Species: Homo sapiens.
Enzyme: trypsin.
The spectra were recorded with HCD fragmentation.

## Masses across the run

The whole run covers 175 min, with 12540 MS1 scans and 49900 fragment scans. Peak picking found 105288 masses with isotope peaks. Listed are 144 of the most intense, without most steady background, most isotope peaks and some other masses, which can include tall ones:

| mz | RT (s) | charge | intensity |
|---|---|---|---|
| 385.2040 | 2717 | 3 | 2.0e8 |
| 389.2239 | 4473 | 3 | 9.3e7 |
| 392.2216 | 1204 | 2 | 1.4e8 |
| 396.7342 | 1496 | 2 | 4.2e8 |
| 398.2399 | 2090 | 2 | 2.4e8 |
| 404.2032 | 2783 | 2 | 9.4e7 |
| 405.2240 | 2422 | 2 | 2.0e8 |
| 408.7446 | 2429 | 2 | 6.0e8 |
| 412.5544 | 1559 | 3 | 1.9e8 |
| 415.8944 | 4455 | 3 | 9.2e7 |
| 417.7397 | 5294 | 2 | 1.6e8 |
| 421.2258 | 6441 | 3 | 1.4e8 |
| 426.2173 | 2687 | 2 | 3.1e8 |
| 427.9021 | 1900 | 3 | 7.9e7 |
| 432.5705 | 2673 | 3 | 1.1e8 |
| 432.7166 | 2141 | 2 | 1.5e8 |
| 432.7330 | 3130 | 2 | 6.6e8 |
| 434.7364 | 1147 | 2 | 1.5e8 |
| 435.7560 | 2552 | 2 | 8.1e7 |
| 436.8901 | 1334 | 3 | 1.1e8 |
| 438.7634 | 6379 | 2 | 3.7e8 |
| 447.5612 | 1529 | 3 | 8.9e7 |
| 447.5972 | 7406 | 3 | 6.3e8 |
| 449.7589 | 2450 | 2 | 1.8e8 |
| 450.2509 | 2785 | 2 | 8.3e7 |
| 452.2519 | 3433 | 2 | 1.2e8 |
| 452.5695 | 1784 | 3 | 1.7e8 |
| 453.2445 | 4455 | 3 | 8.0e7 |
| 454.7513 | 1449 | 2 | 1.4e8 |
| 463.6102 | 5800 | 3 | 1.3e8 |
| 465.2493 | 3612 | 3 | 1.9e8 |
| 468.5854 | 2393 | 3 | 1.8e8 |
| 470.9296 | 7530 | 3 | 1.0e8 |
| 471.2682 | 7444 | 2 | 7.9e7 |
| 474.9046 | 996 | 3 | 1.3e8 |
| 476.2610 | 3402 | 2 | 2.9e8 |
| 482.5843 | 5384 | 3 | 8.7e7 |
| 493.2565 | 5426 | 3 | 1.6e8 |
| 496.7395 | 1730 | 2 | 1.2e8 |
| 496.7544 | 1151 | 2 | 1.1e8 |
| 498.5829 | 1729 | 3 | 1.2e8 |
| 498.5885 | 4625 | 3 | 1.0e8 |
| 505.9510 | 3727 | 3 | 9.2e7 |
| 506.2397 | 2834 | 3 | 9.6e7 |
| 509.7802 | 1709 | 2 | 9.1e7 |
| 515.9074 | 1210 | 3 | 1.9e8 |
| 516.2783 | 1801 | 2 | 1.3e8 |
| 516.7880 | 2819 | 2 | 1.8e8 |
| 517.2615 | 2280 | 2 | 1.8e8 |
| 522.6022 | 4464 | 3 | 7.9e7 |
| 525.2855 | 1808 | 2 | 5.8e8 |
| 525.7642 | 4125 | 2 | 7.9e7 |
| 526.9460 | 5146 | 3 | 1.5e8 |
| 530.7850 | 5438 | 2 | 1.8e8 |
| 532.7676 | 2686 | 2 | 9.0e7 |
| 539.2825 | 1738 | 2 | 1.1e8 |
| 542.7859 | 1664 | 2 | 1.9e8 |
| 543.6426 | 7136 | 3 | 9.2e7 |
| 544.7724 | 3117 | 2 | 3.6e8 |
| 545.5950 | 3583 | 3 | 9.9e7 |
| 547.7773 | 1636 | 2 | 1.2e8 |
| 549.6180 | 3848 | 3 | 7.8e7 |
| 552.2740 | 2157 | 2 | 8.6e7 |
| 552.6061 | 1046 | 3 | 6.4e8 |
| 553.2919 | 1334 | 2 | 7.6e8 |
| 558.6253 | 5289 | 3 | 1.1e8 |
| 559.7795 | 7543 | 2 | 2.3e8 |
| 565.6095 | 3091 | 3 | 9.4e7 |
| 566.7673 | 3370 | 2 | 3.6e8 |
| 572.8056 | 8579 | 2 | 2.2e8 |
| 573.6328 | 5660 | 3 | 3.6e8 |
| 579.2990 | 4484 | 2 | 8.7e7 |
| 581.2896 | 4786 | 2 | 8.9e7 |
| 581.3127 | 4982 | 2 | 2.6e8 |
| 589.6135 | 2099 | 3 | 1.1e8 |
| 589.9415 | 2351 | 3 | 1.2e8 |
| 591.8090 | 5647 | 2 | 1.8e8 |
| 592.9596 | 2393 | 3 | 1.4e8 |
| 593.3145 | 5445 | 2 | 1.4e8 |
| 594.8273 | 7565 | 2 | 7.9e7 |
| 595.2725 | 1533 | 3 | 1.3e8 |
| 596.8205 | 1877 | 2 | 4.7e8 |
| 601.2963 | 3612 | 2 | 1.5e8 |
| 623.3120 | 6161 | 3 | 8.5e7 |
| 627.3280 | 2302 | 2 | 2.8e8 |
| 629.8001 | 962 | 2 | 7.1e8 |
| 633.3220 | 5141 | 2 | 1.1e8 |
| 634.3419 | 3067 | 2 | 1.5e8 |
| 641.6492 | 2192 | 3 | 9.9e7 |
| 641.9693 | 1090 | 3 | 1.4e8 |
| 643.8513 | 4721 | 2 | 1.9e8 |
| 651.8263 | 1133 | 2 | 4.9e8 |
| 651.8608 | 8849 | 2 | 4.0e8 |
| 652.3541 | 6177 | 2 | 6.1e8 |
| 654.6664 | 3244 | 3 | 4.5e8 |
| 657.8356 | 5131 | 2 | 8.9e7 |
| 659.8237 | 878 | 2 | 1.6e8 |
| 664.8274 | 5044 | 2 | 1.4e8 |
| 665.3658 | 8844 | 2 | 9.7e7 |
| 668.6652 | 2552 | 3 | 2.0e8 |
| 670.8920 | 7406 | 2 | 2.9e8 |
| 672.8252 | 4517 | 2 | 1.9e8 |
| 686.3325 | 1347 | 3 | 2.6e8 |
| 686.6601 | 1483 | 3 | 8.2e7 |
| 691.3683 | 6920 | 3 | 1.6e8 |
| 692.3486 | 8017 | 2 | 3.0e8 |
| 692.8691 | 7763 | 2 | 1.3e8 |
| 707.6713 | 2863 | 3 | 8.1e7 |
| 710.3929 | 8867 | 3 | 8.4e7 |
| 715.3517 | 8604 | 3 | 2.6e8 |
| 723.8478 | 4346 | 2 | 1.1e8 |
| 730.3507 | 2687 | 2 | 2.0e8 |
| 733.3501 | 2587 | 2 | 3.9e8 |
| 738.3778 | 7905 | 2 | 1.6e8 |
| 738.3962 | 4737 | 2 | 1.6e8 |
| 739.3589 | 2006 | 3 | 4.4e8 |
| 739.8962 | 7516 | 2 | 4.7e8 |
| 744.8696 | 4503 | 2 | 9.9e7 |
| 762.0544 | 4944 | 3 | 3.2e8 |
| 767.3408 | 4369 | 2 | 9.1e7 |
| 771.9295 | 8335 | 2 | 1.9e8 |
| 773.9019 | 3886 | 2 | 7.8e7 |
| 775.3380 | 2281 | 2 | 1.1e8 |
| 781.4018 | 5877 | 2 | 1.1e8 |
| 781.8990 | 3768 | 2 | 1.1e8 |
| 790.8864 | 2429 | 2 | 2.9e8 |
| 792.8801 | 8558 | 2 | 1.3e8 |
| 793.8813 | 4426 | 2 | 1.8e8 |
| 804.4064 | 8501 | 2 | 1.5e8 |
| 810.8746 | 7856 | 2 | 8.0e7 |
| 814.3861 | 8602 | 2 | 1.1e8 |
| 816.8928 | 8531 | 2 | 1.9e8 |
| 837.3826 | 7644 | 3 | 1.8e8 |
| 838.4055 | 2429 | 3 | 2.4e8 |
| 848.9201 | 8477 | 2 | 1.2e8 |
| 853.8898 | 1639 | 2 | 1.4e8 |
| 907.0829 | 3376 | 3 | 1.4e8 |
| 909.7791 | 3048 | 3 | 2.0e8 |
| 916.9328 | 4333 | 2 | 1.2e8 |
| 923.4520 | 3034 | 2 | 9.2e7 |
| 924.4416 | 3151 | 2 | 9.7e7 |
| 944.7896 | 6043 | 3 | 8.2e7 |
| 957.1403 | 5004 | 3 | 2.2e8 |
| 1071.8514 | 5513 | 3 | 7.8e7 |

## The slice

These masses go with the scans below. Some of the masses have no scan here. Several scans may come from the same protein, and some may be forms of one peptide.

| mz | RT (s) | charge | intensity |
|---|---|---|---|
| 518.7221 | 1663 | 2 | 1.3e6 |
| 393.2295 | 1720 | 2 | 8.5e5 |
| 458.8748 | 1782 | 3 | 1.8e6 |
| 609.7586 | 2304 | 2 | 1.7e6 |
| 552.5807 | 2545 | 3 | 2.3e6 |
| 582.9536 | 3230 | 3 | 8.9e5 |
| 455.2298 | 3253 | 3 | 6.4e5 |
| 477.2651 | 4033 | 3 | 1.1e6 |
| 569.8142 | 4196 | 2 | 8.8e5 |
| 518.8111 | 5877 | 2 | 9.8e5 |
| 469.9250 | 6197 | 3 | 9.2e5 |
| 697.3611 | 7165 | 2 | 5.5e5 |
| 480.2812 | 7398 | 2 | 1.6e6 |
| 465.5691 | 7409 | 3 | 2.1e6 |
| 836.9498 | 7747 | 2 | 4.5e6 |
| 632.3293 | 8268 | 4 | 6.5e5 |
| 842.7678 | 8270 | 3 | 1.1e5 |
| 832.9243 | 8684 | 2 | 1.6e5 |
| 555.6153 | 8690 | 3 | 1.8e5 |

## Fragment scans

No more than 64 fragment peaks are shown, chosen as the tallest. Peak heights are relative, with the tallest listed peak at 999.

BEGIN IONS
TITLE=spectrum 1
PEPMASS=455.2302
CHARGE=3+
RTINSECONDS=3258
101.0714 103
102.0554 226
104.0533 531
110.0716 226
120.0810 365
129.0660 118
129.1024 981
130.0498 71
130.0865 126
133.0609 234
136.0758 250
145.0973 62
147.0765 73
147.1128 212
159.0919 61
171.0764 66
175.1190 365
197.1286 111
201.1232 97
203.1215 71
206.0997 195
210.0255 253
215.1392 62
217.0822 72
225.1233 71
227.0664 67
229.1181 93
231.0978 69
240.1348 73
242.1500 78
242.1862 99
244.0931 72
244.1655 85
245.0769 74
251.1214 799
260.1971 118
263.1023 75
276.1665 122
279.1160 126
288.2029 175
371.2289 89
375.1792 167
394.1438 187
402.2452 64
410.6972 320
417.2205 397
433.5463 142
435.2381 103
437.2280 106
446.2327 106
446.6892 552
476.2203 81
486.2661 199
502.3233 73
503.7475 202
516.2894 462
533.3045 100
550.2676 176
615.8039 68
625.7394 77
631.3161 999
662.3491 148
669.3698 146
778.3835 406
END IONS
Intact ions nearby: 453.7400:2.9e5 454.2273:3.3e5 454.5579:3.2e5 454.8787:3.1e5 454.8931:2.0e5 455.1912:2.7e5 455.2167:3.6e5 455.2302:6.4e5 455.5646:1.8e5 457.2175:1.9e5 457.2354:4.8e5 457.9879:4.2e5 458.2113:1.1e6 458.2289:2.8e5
Hits:
1. SKEMEEQIEIK: fairly high, 90%
Assigned peaks: 101.0714: imm Q | 102.0554: imm E | 104.0533: imm M | 129.1024: y1-H2O+ | 130.0865: y1-NH3+ | 147.1128: y1+ | 242.1862: y2-H2O+ | 260.1971: y2+ | 371.2289: y3-H2O+ | 476.2203: b4+ | 502.3233: y4+

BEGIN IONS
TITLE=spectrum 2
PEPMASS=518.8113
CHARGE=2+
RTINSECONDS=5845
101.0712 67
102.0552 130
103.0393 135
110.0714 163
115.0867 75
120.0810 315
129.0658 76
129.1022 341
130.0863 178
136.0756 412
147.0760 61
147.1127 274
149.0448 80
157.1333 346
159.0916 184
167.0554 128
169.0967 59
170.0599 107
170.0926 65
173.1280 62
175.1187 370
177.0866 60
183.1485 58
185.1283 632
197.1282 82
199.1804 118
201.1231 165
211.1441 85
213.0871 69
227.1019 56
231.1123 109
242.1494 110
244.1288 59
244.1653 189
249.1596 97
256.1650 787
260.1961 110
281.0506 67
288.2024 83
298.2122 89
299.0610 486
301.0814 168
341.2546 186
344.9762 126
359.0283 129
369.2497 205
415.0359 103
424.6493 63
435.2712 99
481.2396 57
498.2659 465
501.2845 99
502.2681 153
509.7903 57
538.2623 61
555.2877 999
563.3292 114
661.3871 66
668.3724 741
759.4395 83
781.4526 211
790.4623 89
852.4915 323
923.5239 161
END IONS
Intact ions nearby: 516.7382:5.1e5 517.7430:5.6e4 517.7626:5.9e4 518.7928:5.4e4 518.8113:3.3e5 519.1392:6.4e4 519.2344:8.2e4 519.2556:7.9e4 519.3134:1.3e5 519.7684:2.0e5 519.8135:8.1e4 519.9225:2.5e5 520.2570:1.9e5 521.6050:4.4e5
Hits:
1. LAALLGPPER: high, 99%
Assigned peaks: 102.0552: imm E | 157.1333: a2+ | 175.1187: y1+ | 185.1283: b2+ | 227.1019: internal-PE | 256.1650: b3+ | 298.2122: internal-ALL | 341.2546: a4+ | 369.2497: b4+ | 481.2396: y4-NH3+ | 498.2659: y4+ | 538.2623: y5-NH3+ | 555.2877: y5+ | 668.3724: y6+ | 781.4526: y7+ | 852.4915: y8+ | 923.5239: y9+

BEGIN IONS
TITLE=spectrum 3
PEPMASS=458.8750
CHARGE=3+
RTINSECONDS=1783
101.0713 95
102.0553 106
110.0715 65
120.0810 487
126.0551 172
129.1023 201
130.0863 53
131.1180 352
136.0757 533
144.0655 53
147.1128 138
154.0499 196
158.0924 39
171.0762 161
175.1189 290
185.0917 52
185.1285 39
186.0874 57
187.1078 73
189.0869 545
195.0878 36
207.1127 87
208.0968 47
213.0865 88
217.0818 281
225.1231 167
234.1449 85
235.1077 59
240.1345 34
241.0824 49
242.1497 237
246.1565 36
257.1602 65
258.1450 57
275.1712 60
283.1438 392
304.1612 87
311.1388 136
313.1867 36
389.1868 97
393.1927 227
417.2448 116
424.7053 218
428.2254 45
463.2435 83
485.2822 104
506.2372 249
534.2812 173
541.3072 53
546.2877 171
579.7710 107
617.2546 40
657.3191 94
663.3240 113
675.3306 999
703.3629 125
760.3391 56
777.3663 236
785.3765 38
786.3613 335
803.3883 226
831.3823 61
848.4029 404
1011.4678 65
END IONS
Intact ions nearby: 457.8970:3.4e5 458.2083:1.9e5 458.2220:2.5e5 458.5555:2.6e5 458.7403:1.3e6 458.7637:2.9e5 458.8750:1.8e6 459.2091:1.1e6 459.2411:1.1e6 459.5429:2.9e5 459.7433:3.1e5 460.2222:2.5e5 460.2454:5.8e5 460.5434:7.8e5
Hits:
1. SEFYANEAC(+57.02)KR: high, 99%
Assigned peaks: 102.0553: imm E | 120.0810: imm F | 136.0757: imm Y | 158.0924: y1-NH3+ | 175.1189: y1+ | 189.0869: a2+ | 217.0818: b2+ | 389.1868: y6++ | 424.7053: y7++ | 463.2435: y3+ | 506.2372: y8++ | 534.2812: y4+ | 579.7710: y9++ | 663.3240: y5+ | 760.3391: y6-NH3+ | 777.3663: y6+ | 831.3823: y7-NH3+ | 848.4029: y7+ | 1011.4678: y8+

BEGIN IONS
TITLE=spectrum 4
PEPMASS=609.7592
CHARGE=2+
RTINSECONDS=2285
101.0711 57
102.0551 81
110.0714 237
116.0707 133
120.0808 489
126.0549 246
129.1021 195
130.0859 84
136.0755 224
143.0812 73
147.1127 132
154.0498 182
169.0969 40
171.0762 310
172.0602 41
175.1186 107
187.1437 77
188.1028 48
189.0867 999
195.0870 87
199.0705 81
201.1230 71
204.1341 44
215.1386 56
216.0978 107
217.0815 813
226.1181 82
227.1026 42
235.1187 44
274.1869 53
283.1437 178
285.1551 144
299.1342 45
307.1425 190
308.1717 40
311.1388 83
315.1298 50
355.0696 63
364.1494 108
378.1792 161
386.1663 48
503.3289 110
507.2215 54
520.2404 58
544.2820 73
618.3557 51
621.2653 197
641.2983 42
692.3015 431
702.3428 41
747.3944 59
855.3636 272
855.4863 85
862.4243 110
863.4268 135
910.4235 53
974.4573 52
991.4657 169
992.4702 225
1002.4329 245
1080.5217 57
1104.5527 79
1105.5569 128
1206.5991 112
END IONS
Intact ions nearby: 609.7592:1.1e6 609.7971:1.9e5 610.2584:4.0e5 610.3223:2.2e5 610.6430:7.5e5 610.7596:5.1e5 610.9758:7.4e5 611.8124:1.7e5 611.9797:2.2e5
Compared with scan 3, the neutral mass is about 156.10 Da lighter. Recurring here: scan 3's b2+. Shifted by that mass, divided by the ion's charge: scan 3's y3+ to 307.1425 (y2+ here), y4+ to 378.1792 (y3+ here), y5+ to 507.2215 (y4+ here), y6+ to 621.2653 (y5+ here), y6++ to 311.1388 (y5++ here).
Hits:
1. SEFYANEAC(+57.02)K: high, 99%
Assigned peaks: 102.0551: imm E | 120.0808: imm F | 129.1021: y1-H2O+ | 130.0859: y1-NH3+ | 136.0755: imm Y | 147.1127: y1+ | 189.0867: a2+ | 199.0705: b2-H2O+ | 217.0815: b2+ | 307.1425: y2+ | 311.1388: y5++ | 315.1298: internal-ANE | 364.1494: b3+ | 378.1792: y3+ | 386.1663: internal-ANEA | 507.2215: y4+ | 621.2653: y5+ | 692.3015: y6+ | 855.3636: y7+ | 1002.4329: y8+

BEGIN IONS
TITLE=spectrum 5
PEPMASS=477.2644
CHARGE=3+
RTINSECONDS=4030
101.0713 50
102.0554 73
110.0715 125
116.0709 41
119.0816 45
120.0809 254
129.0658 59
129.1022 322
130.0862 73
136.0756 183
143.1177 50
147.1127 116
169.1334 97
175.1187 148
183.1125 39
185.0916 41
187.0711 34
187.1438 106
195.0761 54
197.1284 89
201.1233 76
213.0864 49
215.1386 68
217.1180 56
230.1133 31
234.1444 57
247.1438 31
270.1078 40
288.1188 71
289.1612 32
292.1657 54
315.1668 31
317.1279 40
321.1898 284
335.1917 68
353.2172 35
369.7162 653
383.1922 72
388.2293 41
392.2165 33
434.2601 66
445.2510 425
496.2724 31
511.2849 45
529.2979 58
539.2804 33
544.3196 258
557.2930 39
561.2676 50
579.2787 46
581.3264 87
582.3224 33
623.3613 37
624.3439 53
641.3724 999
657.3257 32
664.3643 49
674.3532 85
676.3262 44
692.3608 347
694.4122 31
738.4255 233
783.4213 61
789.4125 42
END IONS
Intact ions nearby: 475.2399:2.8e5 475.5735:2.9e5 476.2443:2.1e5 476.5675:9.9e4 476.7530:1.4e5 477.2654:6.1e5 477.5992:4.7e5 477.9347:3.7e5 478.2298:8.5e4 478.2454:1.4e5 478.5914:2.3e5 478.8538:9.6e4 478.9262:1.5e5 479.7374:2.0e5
Hits:
1. YKGETLPPVGVNR: high, 98%
Assigned peaks: 102.0554: imm E | 136.0756: imm Y | 169.1334: internal-PV-CO | 175.1187: y1+ | 187.0711: internal-GE | 187.1438: internal-TL-CO | 197.1284: internal-PV | 215.1386: internal-TL | 270.1078: internal-GET-H2O | 288.1188: internal-GET | 289.1612: y2+ | 292.1657: b2+ | 315.1668: internal-KGE | 321.1898: y6++ | 353.2172: internal-PVGV | 369.7162: y7++ | 388.2293: y3+ | 445.2510: y4+ | 544.3196: y5+ | 561.2676: b5-H2O+ | 579.2787: b5+ | 624.3439: y6-NH3+ | 641.3724: y6+ | 664.3643: a6+ | 674.3532: b6-H2O+ | 692.3608: b6+ | 738.4255: y7+ | 789.4125: b7+

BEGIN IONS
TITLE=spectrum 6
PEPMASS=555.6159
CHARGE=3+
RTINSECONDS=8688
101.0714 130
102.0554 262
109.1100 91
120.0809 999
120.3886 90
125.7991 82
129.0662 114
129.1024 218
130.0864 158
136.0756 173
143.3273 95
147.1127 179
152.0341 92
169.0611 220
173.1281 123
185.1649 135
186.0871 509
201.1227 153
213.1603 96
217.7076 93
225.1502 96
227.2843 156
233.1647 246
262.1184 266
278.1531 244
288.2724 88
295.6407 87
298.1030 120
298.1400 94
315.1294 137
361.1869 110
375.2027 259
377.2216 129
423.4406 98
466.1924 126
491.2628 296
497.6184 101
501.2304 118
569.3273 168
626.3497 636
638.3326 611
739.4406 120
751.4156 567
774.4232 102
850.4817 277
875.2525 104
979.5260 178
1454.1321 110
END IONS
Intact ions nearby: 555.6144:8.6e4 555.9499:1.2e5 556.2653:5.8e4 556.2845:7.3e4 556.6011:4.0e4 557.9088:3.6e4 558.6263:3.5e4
Hits:
1. GQDSLGQEVLFNVMK: high, 99%
Assigned peaks: 101.0714: imm Q | 102.0554: imm E | 120.0809: imm F | 129.1024: y1-H2O+ | 130.0864: y1-NH3+ | 147.1127: y1+ | 169.0611: b2-NH3+ | 173.1281: internal-SL-CO | 185.1649: internal-VL-CO | 186.0871: b2+ | 201.1227: internal-SL | 213.1603: internal-VL | 262.1184: internal-FN | 278.1531: y2+ | 315.1294: internal-GQE | 361.1869: internal-FNV | 375.2027: internal-LFN | 377.2216: y3+ | 491.2628: y4+ | 501.2304: b5+ | 638.3326: y5+ | 751.4156: y6+ | 850.4817: y7+ | 979.5260: y8+

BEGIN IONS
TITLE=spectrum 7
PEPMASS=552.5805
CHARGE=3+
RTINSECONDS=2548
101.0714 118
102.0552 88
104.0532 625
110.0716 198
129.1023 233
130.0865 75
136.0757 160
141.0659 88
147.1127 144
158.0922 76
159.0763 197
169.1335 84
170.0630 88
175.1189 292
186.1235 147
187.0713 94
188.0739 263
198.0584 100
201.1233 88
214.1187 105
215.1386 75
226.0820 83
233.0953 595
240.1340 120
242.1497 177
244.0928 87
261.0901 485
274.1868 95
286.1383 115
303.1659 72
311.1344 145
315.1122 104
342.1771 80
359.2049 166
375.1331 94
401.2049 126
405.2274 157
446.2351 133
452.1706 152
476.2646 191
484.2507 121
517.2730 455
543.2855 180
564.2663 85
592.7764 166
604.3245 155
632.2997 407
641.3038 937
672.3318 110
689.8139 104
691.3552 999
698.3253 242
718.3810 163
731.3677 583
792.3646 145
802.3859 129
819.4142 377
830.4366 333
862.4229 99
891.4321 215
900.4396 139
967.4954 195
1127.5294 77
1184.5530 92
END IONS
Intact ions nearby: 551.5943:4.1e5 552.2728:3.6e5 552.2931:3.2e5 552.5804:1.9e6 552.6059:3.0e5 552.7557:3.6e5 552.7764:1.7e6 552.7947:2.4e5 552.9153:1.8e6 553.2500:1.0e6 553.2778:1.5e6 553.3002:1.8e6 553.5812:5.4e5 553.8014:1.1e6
Hits:
1. MENPGC(+57.02)HVVDASPSR: high, 99%
Assigned peaks: 102.0552: imm E | 104.0532: imm M | 110.0716: imm H | 141.0659: internal-AS-H2O | 158.0922: y1-NH3+ | 159.0763: internal-AS | 175.1189: y1+ | 187.0713: internal-DA | 226.0820: internal-EN-H2O | 233.0953: a2+ | 244.0928: internal-EN | 261.0901: b2+ | 315.1122: internal-PGC(+57.02) | 342.1771: y3-NH3+ | 359.2049: y3+ | 375.1331: b3+ | 446.2351: y4+ | 452.1706: internal-PGC(+57.02)H | 484.2507: y9++ | 517.2730: y5+ | 564.2663: y10++ | 592.7764: y11++ | 632.2997: y6+ | 641.3038: y12++ | 689.8139: y13-NH3++ | 698.3253: y13++ | 731.3677: y7+ | 830.4366: y8+ | 967.4954: y9+ | 1127.5294: y10+ | 1184.5530: y11+
Probable co-eluting peptide: GDLQSQAMVR/2 at m/z 552.78, with 274.1868: y2+ | 286.1383: b3+ | 405.2274: y3+ | 476.2646: y4+ | 604.3245: y5+ | 691.3552: y6+ | 819.4142: y7+

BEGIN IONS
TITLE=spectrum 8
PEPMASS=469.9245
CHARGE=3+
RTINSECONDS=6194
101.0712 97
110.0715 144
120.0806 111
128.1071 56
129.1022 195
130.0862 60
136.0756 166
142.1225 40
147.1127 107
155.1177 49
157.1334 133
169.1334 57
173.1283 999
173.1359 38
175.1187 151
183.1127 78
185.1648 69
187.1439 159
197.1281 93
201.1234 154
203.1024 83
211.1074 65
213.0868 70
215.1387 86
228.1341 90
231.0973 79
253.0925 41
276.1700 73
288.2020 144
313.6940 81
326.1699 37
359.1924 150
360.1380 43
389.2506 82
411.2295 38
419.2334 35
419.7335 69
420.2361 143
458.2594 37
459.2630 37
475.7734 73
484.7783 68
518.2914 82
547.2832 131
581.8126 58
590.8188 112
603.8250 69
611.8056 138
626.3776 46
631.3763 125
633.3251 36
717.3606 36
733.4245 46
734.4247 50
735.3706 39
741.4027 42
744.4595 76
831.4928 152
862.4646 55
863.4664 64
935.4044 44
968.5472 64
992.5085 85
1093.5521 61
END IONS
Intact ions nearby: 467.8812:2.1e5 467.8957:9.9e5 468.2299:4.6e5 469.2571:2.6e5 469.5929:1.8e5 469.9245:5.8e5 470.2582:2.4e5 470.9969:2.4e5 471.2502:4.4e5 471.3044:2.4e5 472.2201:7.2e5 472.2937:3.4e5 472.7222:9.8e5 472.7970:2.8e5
Hits:
1. INPDHSIIETLR: high, 99%
Assigned peaks: 110.0715: imm H | 175.1187: y1+ | 211.1074: b2-NH3+ | 228.1341: b2+ | 288.2020: y2+ | 389.2506: y3+ | 475.7734: y8-H2O++ | 484.7783: y8++ | 518.2914: y4+ | 581.8126: y10-H2O++ | 590.8188: y10++ | 631.3763: y5+ | 744.4595: y6+ | 831.4928: y7+ | 968.5472: y8+

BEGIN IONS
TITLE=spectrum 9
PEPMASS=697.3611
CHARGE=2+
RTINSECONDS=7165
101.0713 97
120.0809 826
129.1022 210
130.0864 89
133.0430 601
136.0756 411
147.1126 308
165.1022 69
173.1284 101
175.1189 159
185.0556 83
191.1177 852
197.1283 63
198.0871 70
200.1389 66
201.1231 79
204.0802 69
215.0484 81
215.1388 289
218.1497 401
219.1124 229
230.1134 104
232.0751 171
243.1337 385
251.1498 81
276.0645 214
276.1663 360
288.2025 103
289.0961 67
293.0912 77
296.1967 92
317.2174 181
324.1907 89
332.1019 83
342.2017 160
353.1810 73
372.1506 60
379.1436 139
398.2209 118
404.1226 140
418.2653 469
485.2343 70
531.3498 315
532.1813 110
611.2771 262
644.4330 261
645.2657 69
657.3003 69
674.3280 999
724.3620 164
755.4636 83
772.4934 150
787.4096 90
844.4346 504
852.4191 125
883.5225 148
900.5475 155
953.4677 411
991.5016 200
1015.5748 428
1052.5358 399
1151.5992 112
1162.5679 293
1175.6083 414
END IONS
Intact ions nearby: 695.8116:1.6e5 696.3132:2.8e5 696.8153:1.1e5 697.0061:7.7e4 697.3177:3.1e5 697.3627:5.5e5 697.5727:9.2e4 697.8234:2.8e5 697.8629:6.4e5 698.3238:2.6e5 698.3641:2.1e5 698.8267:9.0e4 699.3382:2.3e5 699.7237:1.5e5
Hits:
1. AFC(+57.02)DQQLLTVAK: high, 99%
Assigned peaks: 101.0713: imm Q | 120.0809: imm F | 129.1022: y1-H2O+ | 130.0864: y1-NH3+ | 133.0430: imm C(cam) | 147.1126: y1+ | 191.1177: a2+ | 200.1389: y2-H2O+ | 201.1231: y2-NH3+ | 218.1497: y2+ | 219.1124: b2+ | 317.2174: y3+ | 372.1506: internal-DQQ | 379.1436: b3+ | 404.1226: internal-C(+57.02)DQ | 418.2653: y4+ | 485.2343: internal-DQQL | 531.3498: y5+ | 532.1813: internal-C(+57.02)DQQ | 644.4330: y6+ | 755.4636: y7-NH3+ | 772.4934: y7+ | 883.5225: y8-NH3+ | 900.5475: y8+ | 1015.5748: y9+ | 1175.6083: y10+
Probable co-eluting peptide: ELVVTQLGYDTR/2 at m/z 697.37, with 175.1189: y1+ | 243.1337: b2+ | 276.1663: y2+ | 342.2017: b3+ | 611.2771: y5+ | 724.3620: y6+ | 852.4191: y7+ | 953.4677: y8+ | 1052.5358: y9+ | 1151.5992: y10+

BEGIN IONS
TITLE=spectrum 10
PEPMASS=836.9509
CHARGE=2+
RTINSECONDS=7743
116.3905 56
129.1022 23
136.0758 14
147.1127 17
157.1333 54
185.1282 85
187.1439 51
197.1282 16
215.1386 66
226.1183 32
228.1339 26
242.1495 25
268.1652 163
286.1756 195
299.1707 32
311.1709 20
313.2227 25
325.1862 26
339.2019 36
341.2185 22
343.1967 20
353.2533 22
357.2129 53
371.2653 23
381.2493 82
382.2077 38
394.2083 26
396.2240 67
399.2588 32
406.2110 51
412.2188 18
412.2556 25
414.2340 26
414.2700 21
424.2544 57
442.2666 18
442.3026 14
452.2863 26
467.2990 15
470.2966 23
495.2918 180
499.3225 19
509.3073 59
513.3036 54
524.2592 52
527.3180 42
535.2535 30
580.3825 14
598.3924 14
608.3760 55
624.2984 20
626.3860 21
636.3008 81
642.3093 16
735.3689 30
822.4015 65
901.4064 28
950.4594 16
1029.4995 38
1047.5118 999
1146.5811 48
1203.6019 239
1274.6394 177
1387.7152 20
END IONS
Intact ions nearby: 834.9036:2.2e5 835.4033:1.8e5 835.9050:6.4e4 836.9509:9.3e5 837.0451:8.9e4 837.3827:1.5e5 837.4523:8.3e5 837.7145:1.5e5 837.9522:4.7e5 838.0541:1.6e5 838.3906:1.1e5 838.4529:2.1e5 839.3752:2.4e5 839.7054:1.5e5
Hits:
1. AITIAGVPQSVTEC(+57.02)VK: high, 99%
Assigned peaks: 129.1022: y1-H2O+ | 147.1127: y1+ | 157.1333: a2+ | 185.1282: b2+ | 187.1439: internal-IT-CO | 197.1282: internal-VP | 215.1386: internal-IT | 226.1183: internal-PQ | 228.1339: internal-AGV | 242.1495: internal-IAG | 268.1652: b3-H2O+ | 286.1756: b3+ | 325.1862: internal-VPQ | 341.2185: internal-IAGV | 343.1967: internal-TIAG | 371.2653: a4+ | 381.2493: b4-H2O+ | 382.2077: internal-GVPQ | 399.2588: b4+ | 406.2110: y3+ | 412.2188: internal-VPQS | 442.3026: a5+ | 452.2863: b5-H2O+ | 470.2966: b5+ | 499.3225: a6+ | 509.3073: b6-H2O+ | 524.2592: y9++ | 527.3180: b6+ | 535.2535: y4+ | 598.3924: a7+ | 608.3760: b7-H2O+ | 626.3860: b7+ | 636.3008: y5+ | 642.3093: internal-PQSVTE | 735.3689: y6+ | 822.4015: y7+ | 950.4594: y8+ | 1029.4995: y9-H2O+ | 1047.5118: y9+ | 1146.5811: y10+ | 1203.6019: y11+ | 1274.6394: y12+ | 1387.7152: y13+

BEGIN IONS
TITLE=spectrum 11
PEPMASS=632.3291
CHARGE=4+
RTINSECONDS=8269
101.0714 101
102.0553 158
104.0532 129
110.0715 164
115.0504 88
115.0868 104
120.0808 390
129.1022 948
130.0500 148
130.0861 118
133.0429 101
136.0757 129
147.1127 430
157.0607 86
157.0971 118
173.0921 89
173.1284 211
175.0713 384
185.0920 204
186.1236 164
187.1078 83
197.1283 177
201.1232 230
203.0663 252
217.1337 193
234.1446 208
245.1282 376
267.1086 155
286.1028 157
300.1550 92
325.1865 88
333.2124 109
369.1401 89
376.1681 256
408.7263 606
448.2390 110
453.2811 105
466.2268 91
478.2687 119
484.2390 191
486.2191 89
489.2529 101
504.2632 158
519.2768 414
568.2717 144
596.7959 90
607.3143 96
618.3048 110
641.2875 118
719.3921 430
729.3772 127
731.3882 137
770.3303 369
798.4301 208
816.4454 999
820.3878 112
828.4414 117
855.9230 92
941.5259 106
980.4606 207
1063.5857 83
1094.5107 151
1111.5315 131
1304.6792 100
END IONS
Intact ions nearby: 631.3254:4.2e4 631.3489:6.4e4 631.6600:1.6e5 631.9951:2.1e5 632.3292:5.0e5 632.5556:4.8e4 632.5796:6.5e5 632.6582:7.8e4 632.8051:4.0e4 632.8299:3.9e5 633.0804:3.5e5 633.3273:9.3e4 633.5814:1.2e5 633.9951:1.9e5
Hits:
1. DSTTVHEPINKPFMLPSLADVSK: high, 99%
Assigned peaks: 102.0553: imm E | 104.0532: imm M | 110.0715: imm H | 120.0808: imm F | 129.1022: y1-H2O+ | 130.0861: y1-NH3+ | 147.1127: y1+ | 157.0971: internal-PS-CO | 173.1284: internal-TV-CO | 175.0713: a2+ | 185.0920: internal-PS | 187.1078: internal-VS | 201.1232: internal-TV | 203.0663: b2+ | 217.1337: internal-PF-CO | 234.1446: y2+ | 245.1282: internal-PF | 267.1086: internal-HE | 286.1028: b3-H2O+ | 300.1550: internal-LAD | 325.1865: internal-PIN | 333.2124: y3+ | 376.1681: internal-PFM | 408.7263: y8++ | 448.2390: y4+ | 453.2811: internal-PINK | 478.2687: y13+++ | 484.2390: internal-PSLAD | 486.2191: b5-H2O+ | 489.2529: internal-PFML | 504.2632: internal-KPFM | 519.2768: y5+ | 641.2875: b6+ | 719.3921: y7+ | 770.3303: b7+ | 798.4301: y8-H2O+ | 816.4454: y8+ | 855.9230: b15++ | 980.4606: b9+ | 1094.5107: b10+ | 1304.6792: y12+

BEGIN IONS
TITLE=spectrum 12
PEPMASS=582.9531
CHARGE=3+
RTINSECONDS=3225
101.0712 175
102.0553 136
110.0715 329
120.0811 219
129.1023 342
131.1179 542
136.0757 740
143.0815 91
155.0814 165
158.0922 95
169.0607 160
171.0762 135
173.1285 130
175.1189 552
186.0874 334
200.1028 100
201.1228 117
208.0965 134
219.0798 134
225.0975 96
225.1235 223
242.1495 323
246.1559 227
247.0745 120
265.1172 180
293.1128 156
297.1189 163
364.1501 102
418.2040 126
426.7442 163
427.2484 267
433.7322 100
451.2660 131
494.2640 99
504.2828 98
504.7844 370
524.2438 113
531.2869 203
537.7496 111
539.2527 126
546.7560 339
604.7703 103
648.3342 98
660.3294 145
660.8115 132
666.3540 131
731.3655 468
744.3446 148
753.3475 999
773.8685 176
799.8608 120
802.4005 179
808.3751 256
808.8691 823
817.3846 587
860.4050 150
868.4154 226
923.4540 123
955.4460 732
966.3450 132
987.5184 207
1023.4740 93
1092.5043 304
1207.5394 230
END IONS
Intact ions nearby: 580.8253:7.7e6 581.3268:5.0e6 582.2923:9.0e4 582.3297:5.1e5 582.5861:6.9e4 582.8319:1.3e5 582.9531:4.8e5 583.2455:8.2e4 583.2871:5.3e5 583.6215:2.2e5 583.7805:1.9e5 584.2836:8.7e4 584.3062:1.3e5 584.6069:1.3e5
Hits:
1. IQGQLN(+0.98)HSDSSQYIR: fairly high, 95%
Assigned peaks: 101.0712: imm Q | 110.0715: imm H | 136.0757: imm Y | 158.0922: y1-NH3+ | 175.1189: y1+ | 186.0874: internal-QG | 225.0975: internal-HS | 225.1235: b2-NH3+ | 242.1495: b2+ | 451.2660: y3+ | 537.7496: y9-H2O++ | 546.7560: y9++ | 660.8115: y11++ | 666.3540: y5+ | 744.3446: y13-H2O++ | 753.3475: y13++ | 808.3751: y14-H2O++ | 808.8691: y14-NH3++ | 817.3846: y14++ | 868.4154: y7+ | 955.4460: y8+ | 1092.5043: y9+ | 1207.5394: y10+

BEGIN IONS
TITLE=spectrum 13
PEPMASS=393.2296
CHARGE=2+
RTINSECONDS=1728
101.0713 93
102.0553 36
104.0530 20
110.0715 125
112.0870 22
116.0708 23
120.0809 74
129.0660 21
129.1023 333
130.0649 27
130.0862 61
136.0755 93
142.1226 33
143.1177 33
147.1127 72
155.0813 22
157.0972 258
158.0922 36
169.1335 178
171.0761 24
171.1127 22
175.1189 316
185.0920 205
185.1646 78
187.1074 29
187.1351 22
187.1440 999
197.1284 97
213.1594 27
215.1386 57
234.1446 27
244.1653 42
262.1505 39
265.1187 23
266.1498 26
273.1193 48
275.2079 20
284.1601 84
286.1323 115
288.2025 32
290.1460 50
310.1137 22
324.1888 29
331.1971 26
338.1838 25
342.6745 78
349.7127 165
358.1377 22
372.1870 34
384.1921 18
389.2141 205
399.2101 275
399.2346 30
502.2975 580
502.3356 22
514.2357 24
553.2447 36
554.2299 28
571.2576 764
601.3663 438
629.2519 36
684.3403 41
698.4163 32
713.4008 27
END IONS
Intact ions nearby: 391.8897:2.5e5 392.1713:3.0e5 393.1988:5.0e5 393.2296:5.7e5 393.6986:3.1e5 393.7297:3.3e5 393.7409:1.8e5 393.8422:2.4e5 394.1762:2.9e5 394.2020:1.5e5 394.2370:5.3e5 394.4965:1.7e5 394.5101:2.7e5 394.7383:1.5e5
Hits:
1. SPVIVDR: high, 99%
Assigned peaks: 112.0870: imm R-NH3 | 157.0972: a2+ | 158.0922: y1-NH3+ | 175.1189: y1+ | 185.0920: b2+ | 266.1498: b3-H2O+ | 273.1193: y2-NH3+ | 284.1601: b3+ | 290.1460: y2+ | 349.7127: y6++ | 372.1870: y3-NH3+ | 389.2141: y3+ | 502.2975: y4+ | 601.3663: y5+ | 698.4163: y6+

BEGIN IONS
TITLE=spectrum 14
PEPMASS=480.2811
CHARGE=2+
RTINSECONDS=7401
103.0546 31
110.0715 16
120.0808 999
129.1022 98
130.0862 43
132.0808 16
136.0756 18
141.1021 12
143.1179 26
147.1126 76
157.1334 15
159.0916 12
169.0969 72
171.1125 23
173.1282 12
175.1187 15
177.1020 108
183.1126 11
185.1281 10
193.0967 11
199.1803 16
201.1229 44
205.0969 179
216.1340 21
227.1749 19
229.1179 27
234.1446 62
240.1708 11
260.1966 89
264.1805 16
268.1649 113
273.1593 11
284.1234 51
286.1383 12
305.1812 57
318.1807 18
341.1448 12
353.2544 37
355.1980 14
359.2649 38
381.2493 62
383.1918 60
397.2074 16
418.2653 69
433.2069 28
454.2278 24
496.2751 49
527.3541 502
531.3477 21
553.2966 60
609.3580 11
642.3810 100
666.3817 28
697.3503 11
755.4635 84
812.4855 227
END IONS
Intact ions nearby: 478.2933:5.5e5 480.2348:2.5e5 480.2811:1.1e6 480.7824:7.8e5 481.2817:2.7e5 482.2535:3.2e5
Hits:
1. DLAPGFVIK: high, 98%
Assigned peaks: 120.0808: imm F | 129.1022: y1-H2O+ | 130.0862: y1-NH3+ | 147.1126: y1+ | 201.1229: a2+ | 229.1179: b2+ | 260.1966: y2+ | 359.2649: y3+ | 397.2074: b4+ | 454.2278: b5+

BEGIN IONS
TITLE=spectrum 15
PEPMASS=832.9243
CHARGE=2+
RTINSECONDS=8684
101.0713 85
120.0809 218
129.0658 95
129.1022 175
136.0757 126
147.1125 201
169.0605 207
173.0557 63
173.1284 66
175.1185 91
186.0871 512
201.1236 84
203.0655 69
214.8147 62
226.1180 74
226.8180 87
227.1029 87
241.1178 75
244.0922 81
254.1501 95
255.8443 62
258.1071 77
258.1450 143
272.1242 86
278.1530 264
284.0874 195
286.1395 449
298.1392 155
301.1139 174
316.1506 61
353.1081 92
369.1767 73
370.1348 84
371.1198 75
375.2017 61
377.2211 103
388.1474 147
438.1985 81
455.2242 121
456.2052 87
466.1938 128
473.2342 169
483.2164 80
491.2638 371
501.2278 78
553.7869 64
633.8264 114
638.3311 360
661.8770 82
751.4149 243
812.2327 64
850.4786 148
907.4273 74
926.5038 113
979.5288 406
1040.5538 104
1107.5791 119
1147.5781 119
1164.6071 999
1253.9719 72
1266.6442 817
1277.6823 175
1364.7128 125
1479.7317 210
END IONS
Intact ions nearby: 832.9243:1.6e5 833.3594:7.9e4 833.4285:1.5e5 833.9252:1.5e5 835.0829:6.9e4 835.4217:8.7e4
The same neutral mass as scan 6, at another charge and at about the same time. Shared peaks include scan 6's y1+, y2+, y3+, y4+, y5+, y6+, y7+ and y8+.
Hits:
1. GQDSLGQEVLFNVMK: fairly high, 90%
Assigned peaks: 101.0713: imm Q | 120.0809: imm F | 129.1022: y1-H2O+ | 147.1125: y1+ | 169.0605: b2-NH3+ | 173.1284: internal-SL-CO | 186.0871: b2+ | 201.1236: internal-SL | 203.0655: internal-DS | 244.0922: internal-QD | 258.1071: internal-QE | 258.1450: internal-SLG | 278.1530: y2+ | 284.0874: b3-NH3+ | 298.1392: internal-DSL-H2O | 301.1139: b3+ | 316.1506: internal-DSL | 370.1348: b4-H2O+ | 371.1198: b4-NH3+ | 375.2017: internal-LFN | 377.2211: y3+ | 388.1474: b4+ | 473.2342: a5+ | 483.2164: b5-H2O+ | 491.2638: y4+ | 501.2278: b5+ | 638.3311: y5+ | 751.4149: y6+ | 850.4786: y7+ | 979.5288: y8+ | 1107.5791: y9+ | 1147.5781: y10-NH3+ | 1164.6071: y10+ | 1277.6823: y11+ | 1364.7128: y12+
Probable co-eluting peptide: DGLLPENTFIVGYAR/2 at m/z 832.93, with 173.0557: b2+ | 175.1185: y1+ | 286.1395: b3+ | 926.5038: y8+ | 1040.5538: y9+ | 1266.6442: y11+

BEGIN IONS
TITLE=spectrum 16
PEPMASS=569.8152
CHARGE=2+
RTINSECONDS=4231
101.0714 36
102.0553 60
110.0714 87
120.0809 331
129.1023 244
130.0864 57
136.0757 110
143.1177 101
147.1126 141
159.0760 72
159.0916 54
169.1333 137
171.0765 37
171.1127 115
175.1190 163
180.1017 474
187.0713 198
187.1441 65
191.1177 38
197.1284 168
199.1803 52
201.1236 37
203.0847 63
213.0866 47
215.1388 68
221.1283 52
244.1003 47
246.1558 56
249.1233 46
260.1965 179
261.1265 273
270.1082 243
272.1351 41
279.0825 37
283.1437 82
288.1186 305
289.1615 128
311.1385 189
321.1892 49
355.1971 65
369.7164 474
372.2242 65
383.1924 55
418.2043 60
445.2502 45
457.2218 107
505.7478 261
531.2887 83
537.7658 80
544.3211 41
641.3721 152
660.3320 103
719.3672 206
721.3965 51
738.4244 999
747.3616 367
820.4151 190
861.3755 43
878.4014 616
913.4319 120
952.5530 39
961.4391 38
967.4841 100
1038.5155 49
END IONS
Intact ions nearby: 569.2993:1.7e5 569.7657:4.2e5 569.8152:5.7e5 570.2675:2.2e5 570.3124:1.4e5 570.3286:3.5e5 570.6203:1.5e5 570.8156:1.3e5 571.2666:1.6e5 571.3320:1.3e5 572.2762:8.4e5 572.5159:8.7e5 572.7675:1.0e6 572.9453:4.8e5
Compared with scan 5, this peptide measures about 291.16 Da lighter. Recurring here: scan 5's y1+, y2+, y4+, y5+, y6+, y6++, y7+ and y7++. Shifted by that mass: that scan's b5+ to 288.1186 (b3+ here).
Hits:
1. GETLPPVGVNR: high, 99%
Assigned peaks: 102.0553: imm E | 159.0760: a2+ | 175.1190: y1+ | 187.0713: b2+ | 270.1082: b3-H2O+ | 272.1351: y2-NH3+ | 288.1186: b3+ | 289.1615: y2+ | 321.1892: y6++ | 369.7164: y7++ | 383.1924: b4-H2O+ | 445.2502: y4+ | 544.3211: y5+ | 641.3721: y6+ | 721.3965: y7-NH3+ | 738.4244: y7+ | 952.5530: y9+
Probable co-eluting peptide: LM(+15.99)MSELENR/2 at m/z 569.76, with 261.1265: b2+ | 418.2043: y3+ | 531.2887: y4+ | 660.3320: y5+ | 747.3616: y6+ | 878.4014: y7+

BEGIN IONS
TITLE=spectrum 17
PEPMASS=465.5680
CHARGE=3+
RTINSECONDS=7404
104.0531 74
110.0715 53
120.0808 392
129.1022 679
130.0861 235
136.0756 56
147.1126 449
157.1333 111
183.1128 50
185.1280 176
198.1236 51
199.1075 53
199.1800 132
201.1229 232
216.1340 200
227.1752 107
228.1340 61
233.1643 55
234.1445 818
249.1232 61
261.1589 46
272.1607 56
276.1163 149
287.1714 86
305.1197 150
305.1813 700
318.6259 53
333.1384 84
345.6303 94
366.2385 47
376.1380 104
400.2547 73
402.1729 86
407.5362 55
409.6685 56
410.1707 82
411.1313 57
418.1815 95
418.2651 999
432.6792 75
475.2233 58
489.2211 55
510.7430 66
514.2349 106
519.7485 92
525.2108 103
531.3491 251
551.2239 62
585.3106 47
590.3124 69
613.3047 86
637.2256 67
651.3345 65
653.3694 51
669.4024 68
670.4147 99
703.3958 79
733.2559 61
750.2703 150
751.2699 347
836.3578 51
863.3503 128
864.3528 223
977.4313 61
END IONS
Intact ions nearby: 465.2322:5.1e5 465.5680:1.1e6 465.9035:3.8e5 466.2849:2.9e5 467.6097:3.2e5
Hits:
1. AFC(+57.02)DQQ(+0.98)LLTVAK: very low, 30%
2. AFC(+57.02)DQ(+0.98)QLLTVAK: very low, 25%
Assigned peaks for the leading candidate: 120.0808: imm F | 129.1022: y1-H2O+ | 130.0861: y1-NH3+ | 147.1126: y1+ | 201.1229: y2-NH3+ | 272.1607: internal-TVA | 400.2547: y4-H2O+ | 418.2651: y4+ | 531.3491: y5+ | 733.2559: b6-H2O+ | 751.2699: b6+ | 836.3578: a7+ | 864.3528: b7+ | 977.4313: b8+

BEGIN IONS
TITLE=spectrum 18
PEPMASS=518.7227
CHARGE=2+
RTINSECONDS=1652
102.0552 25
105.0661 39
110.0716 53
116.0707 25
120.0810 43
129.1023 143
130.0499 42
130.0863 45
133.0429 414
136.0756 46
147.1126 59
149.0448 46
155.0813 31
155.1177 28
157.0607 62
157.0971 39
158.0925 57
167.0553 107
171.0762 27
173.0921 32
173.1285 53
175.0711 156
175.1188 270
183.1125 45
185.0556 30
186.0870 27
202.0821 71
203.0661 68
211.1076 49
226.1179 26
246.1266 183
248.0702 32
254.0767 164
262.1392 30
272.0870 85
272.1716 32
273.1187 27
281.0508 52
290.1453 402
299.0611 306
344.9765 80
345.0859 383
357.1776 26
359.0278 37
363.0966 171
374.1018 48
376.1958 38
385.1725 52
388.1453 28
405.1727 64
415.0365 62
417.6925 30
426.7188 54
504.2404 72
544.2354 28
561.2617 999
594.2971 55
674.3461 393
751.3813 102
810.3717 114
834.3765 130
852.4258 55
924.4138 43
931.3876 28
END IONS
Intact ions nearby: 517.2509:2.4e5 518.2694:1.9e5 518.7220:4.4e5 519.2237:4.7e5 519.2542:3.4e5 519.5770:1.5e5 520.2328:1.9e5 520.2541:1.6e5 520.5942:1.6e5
Hits:
1. DSC(+57.02)IGVDDR: high, 99%
Assigned peaks: 129.1023: internal-GV-CO | 133.0429: imm C(cam) | 157.0971: internal-GV | 158.0925: y1-NH3+ | 175.0711: a2+ | 175.1188: y1+ | 185.0556: b2-H2O+ | 203.0661: b2+ | 248.0702: internal-SC(+57.02) | 273.1187: y2-NH3+ | 290.1453: y2+ | 345.0859: b3-H2O+ | 363.0966: b3+ | 388.1453: y3-NH3+ | 405.1727: y3+ | 417.6925: y7++ | 504.2404: y4+ | 544.2354: y5-NH3+ | 561.2617: y5+ | 674.3461: y6+ | 834.3765: y7+

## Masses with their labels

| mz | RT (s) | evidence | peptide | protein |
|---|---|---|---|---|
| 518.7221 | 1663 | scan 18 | DSC(+57.02)IGVDDR | SPRYD4 |
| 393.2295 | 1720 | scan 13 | SPVIVDR | CMPK2 |
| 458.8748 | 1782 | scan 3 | SEFYANEAC(+57.02)KR | ACOT1 (or a close relative) |
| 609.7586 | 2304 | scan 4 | SEFYANEAC(+57.02)K | ACOT1 (or a close relative) |
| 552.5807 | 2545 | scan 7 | MENPGC(+57.02)HVVDASPSR | CMPK2 |
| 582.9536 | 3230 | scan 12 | IQGQLN(+0.98)HSDSSQYIR | EVI5L |
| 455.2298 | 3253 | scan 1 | SKEMEEQIEIK | EVI5L |
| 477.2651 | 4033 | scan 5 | YKGETLPPVGVNR | ACOT1 (or a close relative) |
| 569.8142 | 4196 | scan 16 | GETLPPVGVNR | ACOT1 (or a close relative) |
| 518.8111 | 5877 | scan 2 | LAALLGPPER | CMPK2 |
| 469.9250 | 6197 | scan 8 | INPDHSIIETLR | HSP90AA1 |
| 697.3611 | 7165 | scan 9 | AFC(+57.02)DQQLLTVAK | QRSL1 |
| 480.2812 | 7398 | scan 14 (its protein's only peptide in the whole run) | DLAPGFVIK | HDAC9 (or a close relative) (rests on one peptide) |
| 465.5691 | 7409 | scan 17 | AFC(+57.02)DQQ(+0.98)LLTVAK (only a guess) | QRSL1, if the peptide is right |
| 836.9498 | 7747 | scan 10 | AITIAGVPQSVTEC(+57.02)VK | PCBP1 |
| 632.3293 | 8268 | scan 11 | DSTTVHEPINKPFMLPSLADVSK | QRSL1 |
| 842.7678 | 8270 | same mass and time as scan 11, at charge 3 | DSTTVHEPINKPFMLPSLADVSK | QRSL1 |
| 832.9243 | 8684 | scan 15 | GQDSLGQEVLFNVMK | EVI5L |
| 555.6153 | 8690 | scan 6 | GQDSLGQEVLFNVMK | EVI5L |

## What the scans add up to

- Scans 1, 6, 12 and 15: 3 peptides of EVI5-like protein (EVI5L, Q96CN4). These scans cover residues 170-184, 372-382 and 676-690 of its 794 residues.
- Scans 2, 7 and 13: 3 peptides of UMP-CMP kinase 2, mitochondrial (CMPK2, Q5EBM0). These scans cover residues 62-71, 325-331 and 417-431 of its 449 residues.
- Scans 3, 4, 5 and 16: 4 peptides of Acyl-coenzyme A thioesterase 1 (ACOT1, Q86TX2). These scans cover residues 267-279 and 331-341 of its 421 residues. Each could also come from a close relative.
- Scans 9 and 11: 2 peptides of Glutamyl-tRNA(Gln) amidotransferase subunit A, mitochondrial (QRSL1, Q9H0R6). These scans cover residues 254-276 and 481-492 of its 528 residues. Scan 17 may belong here too.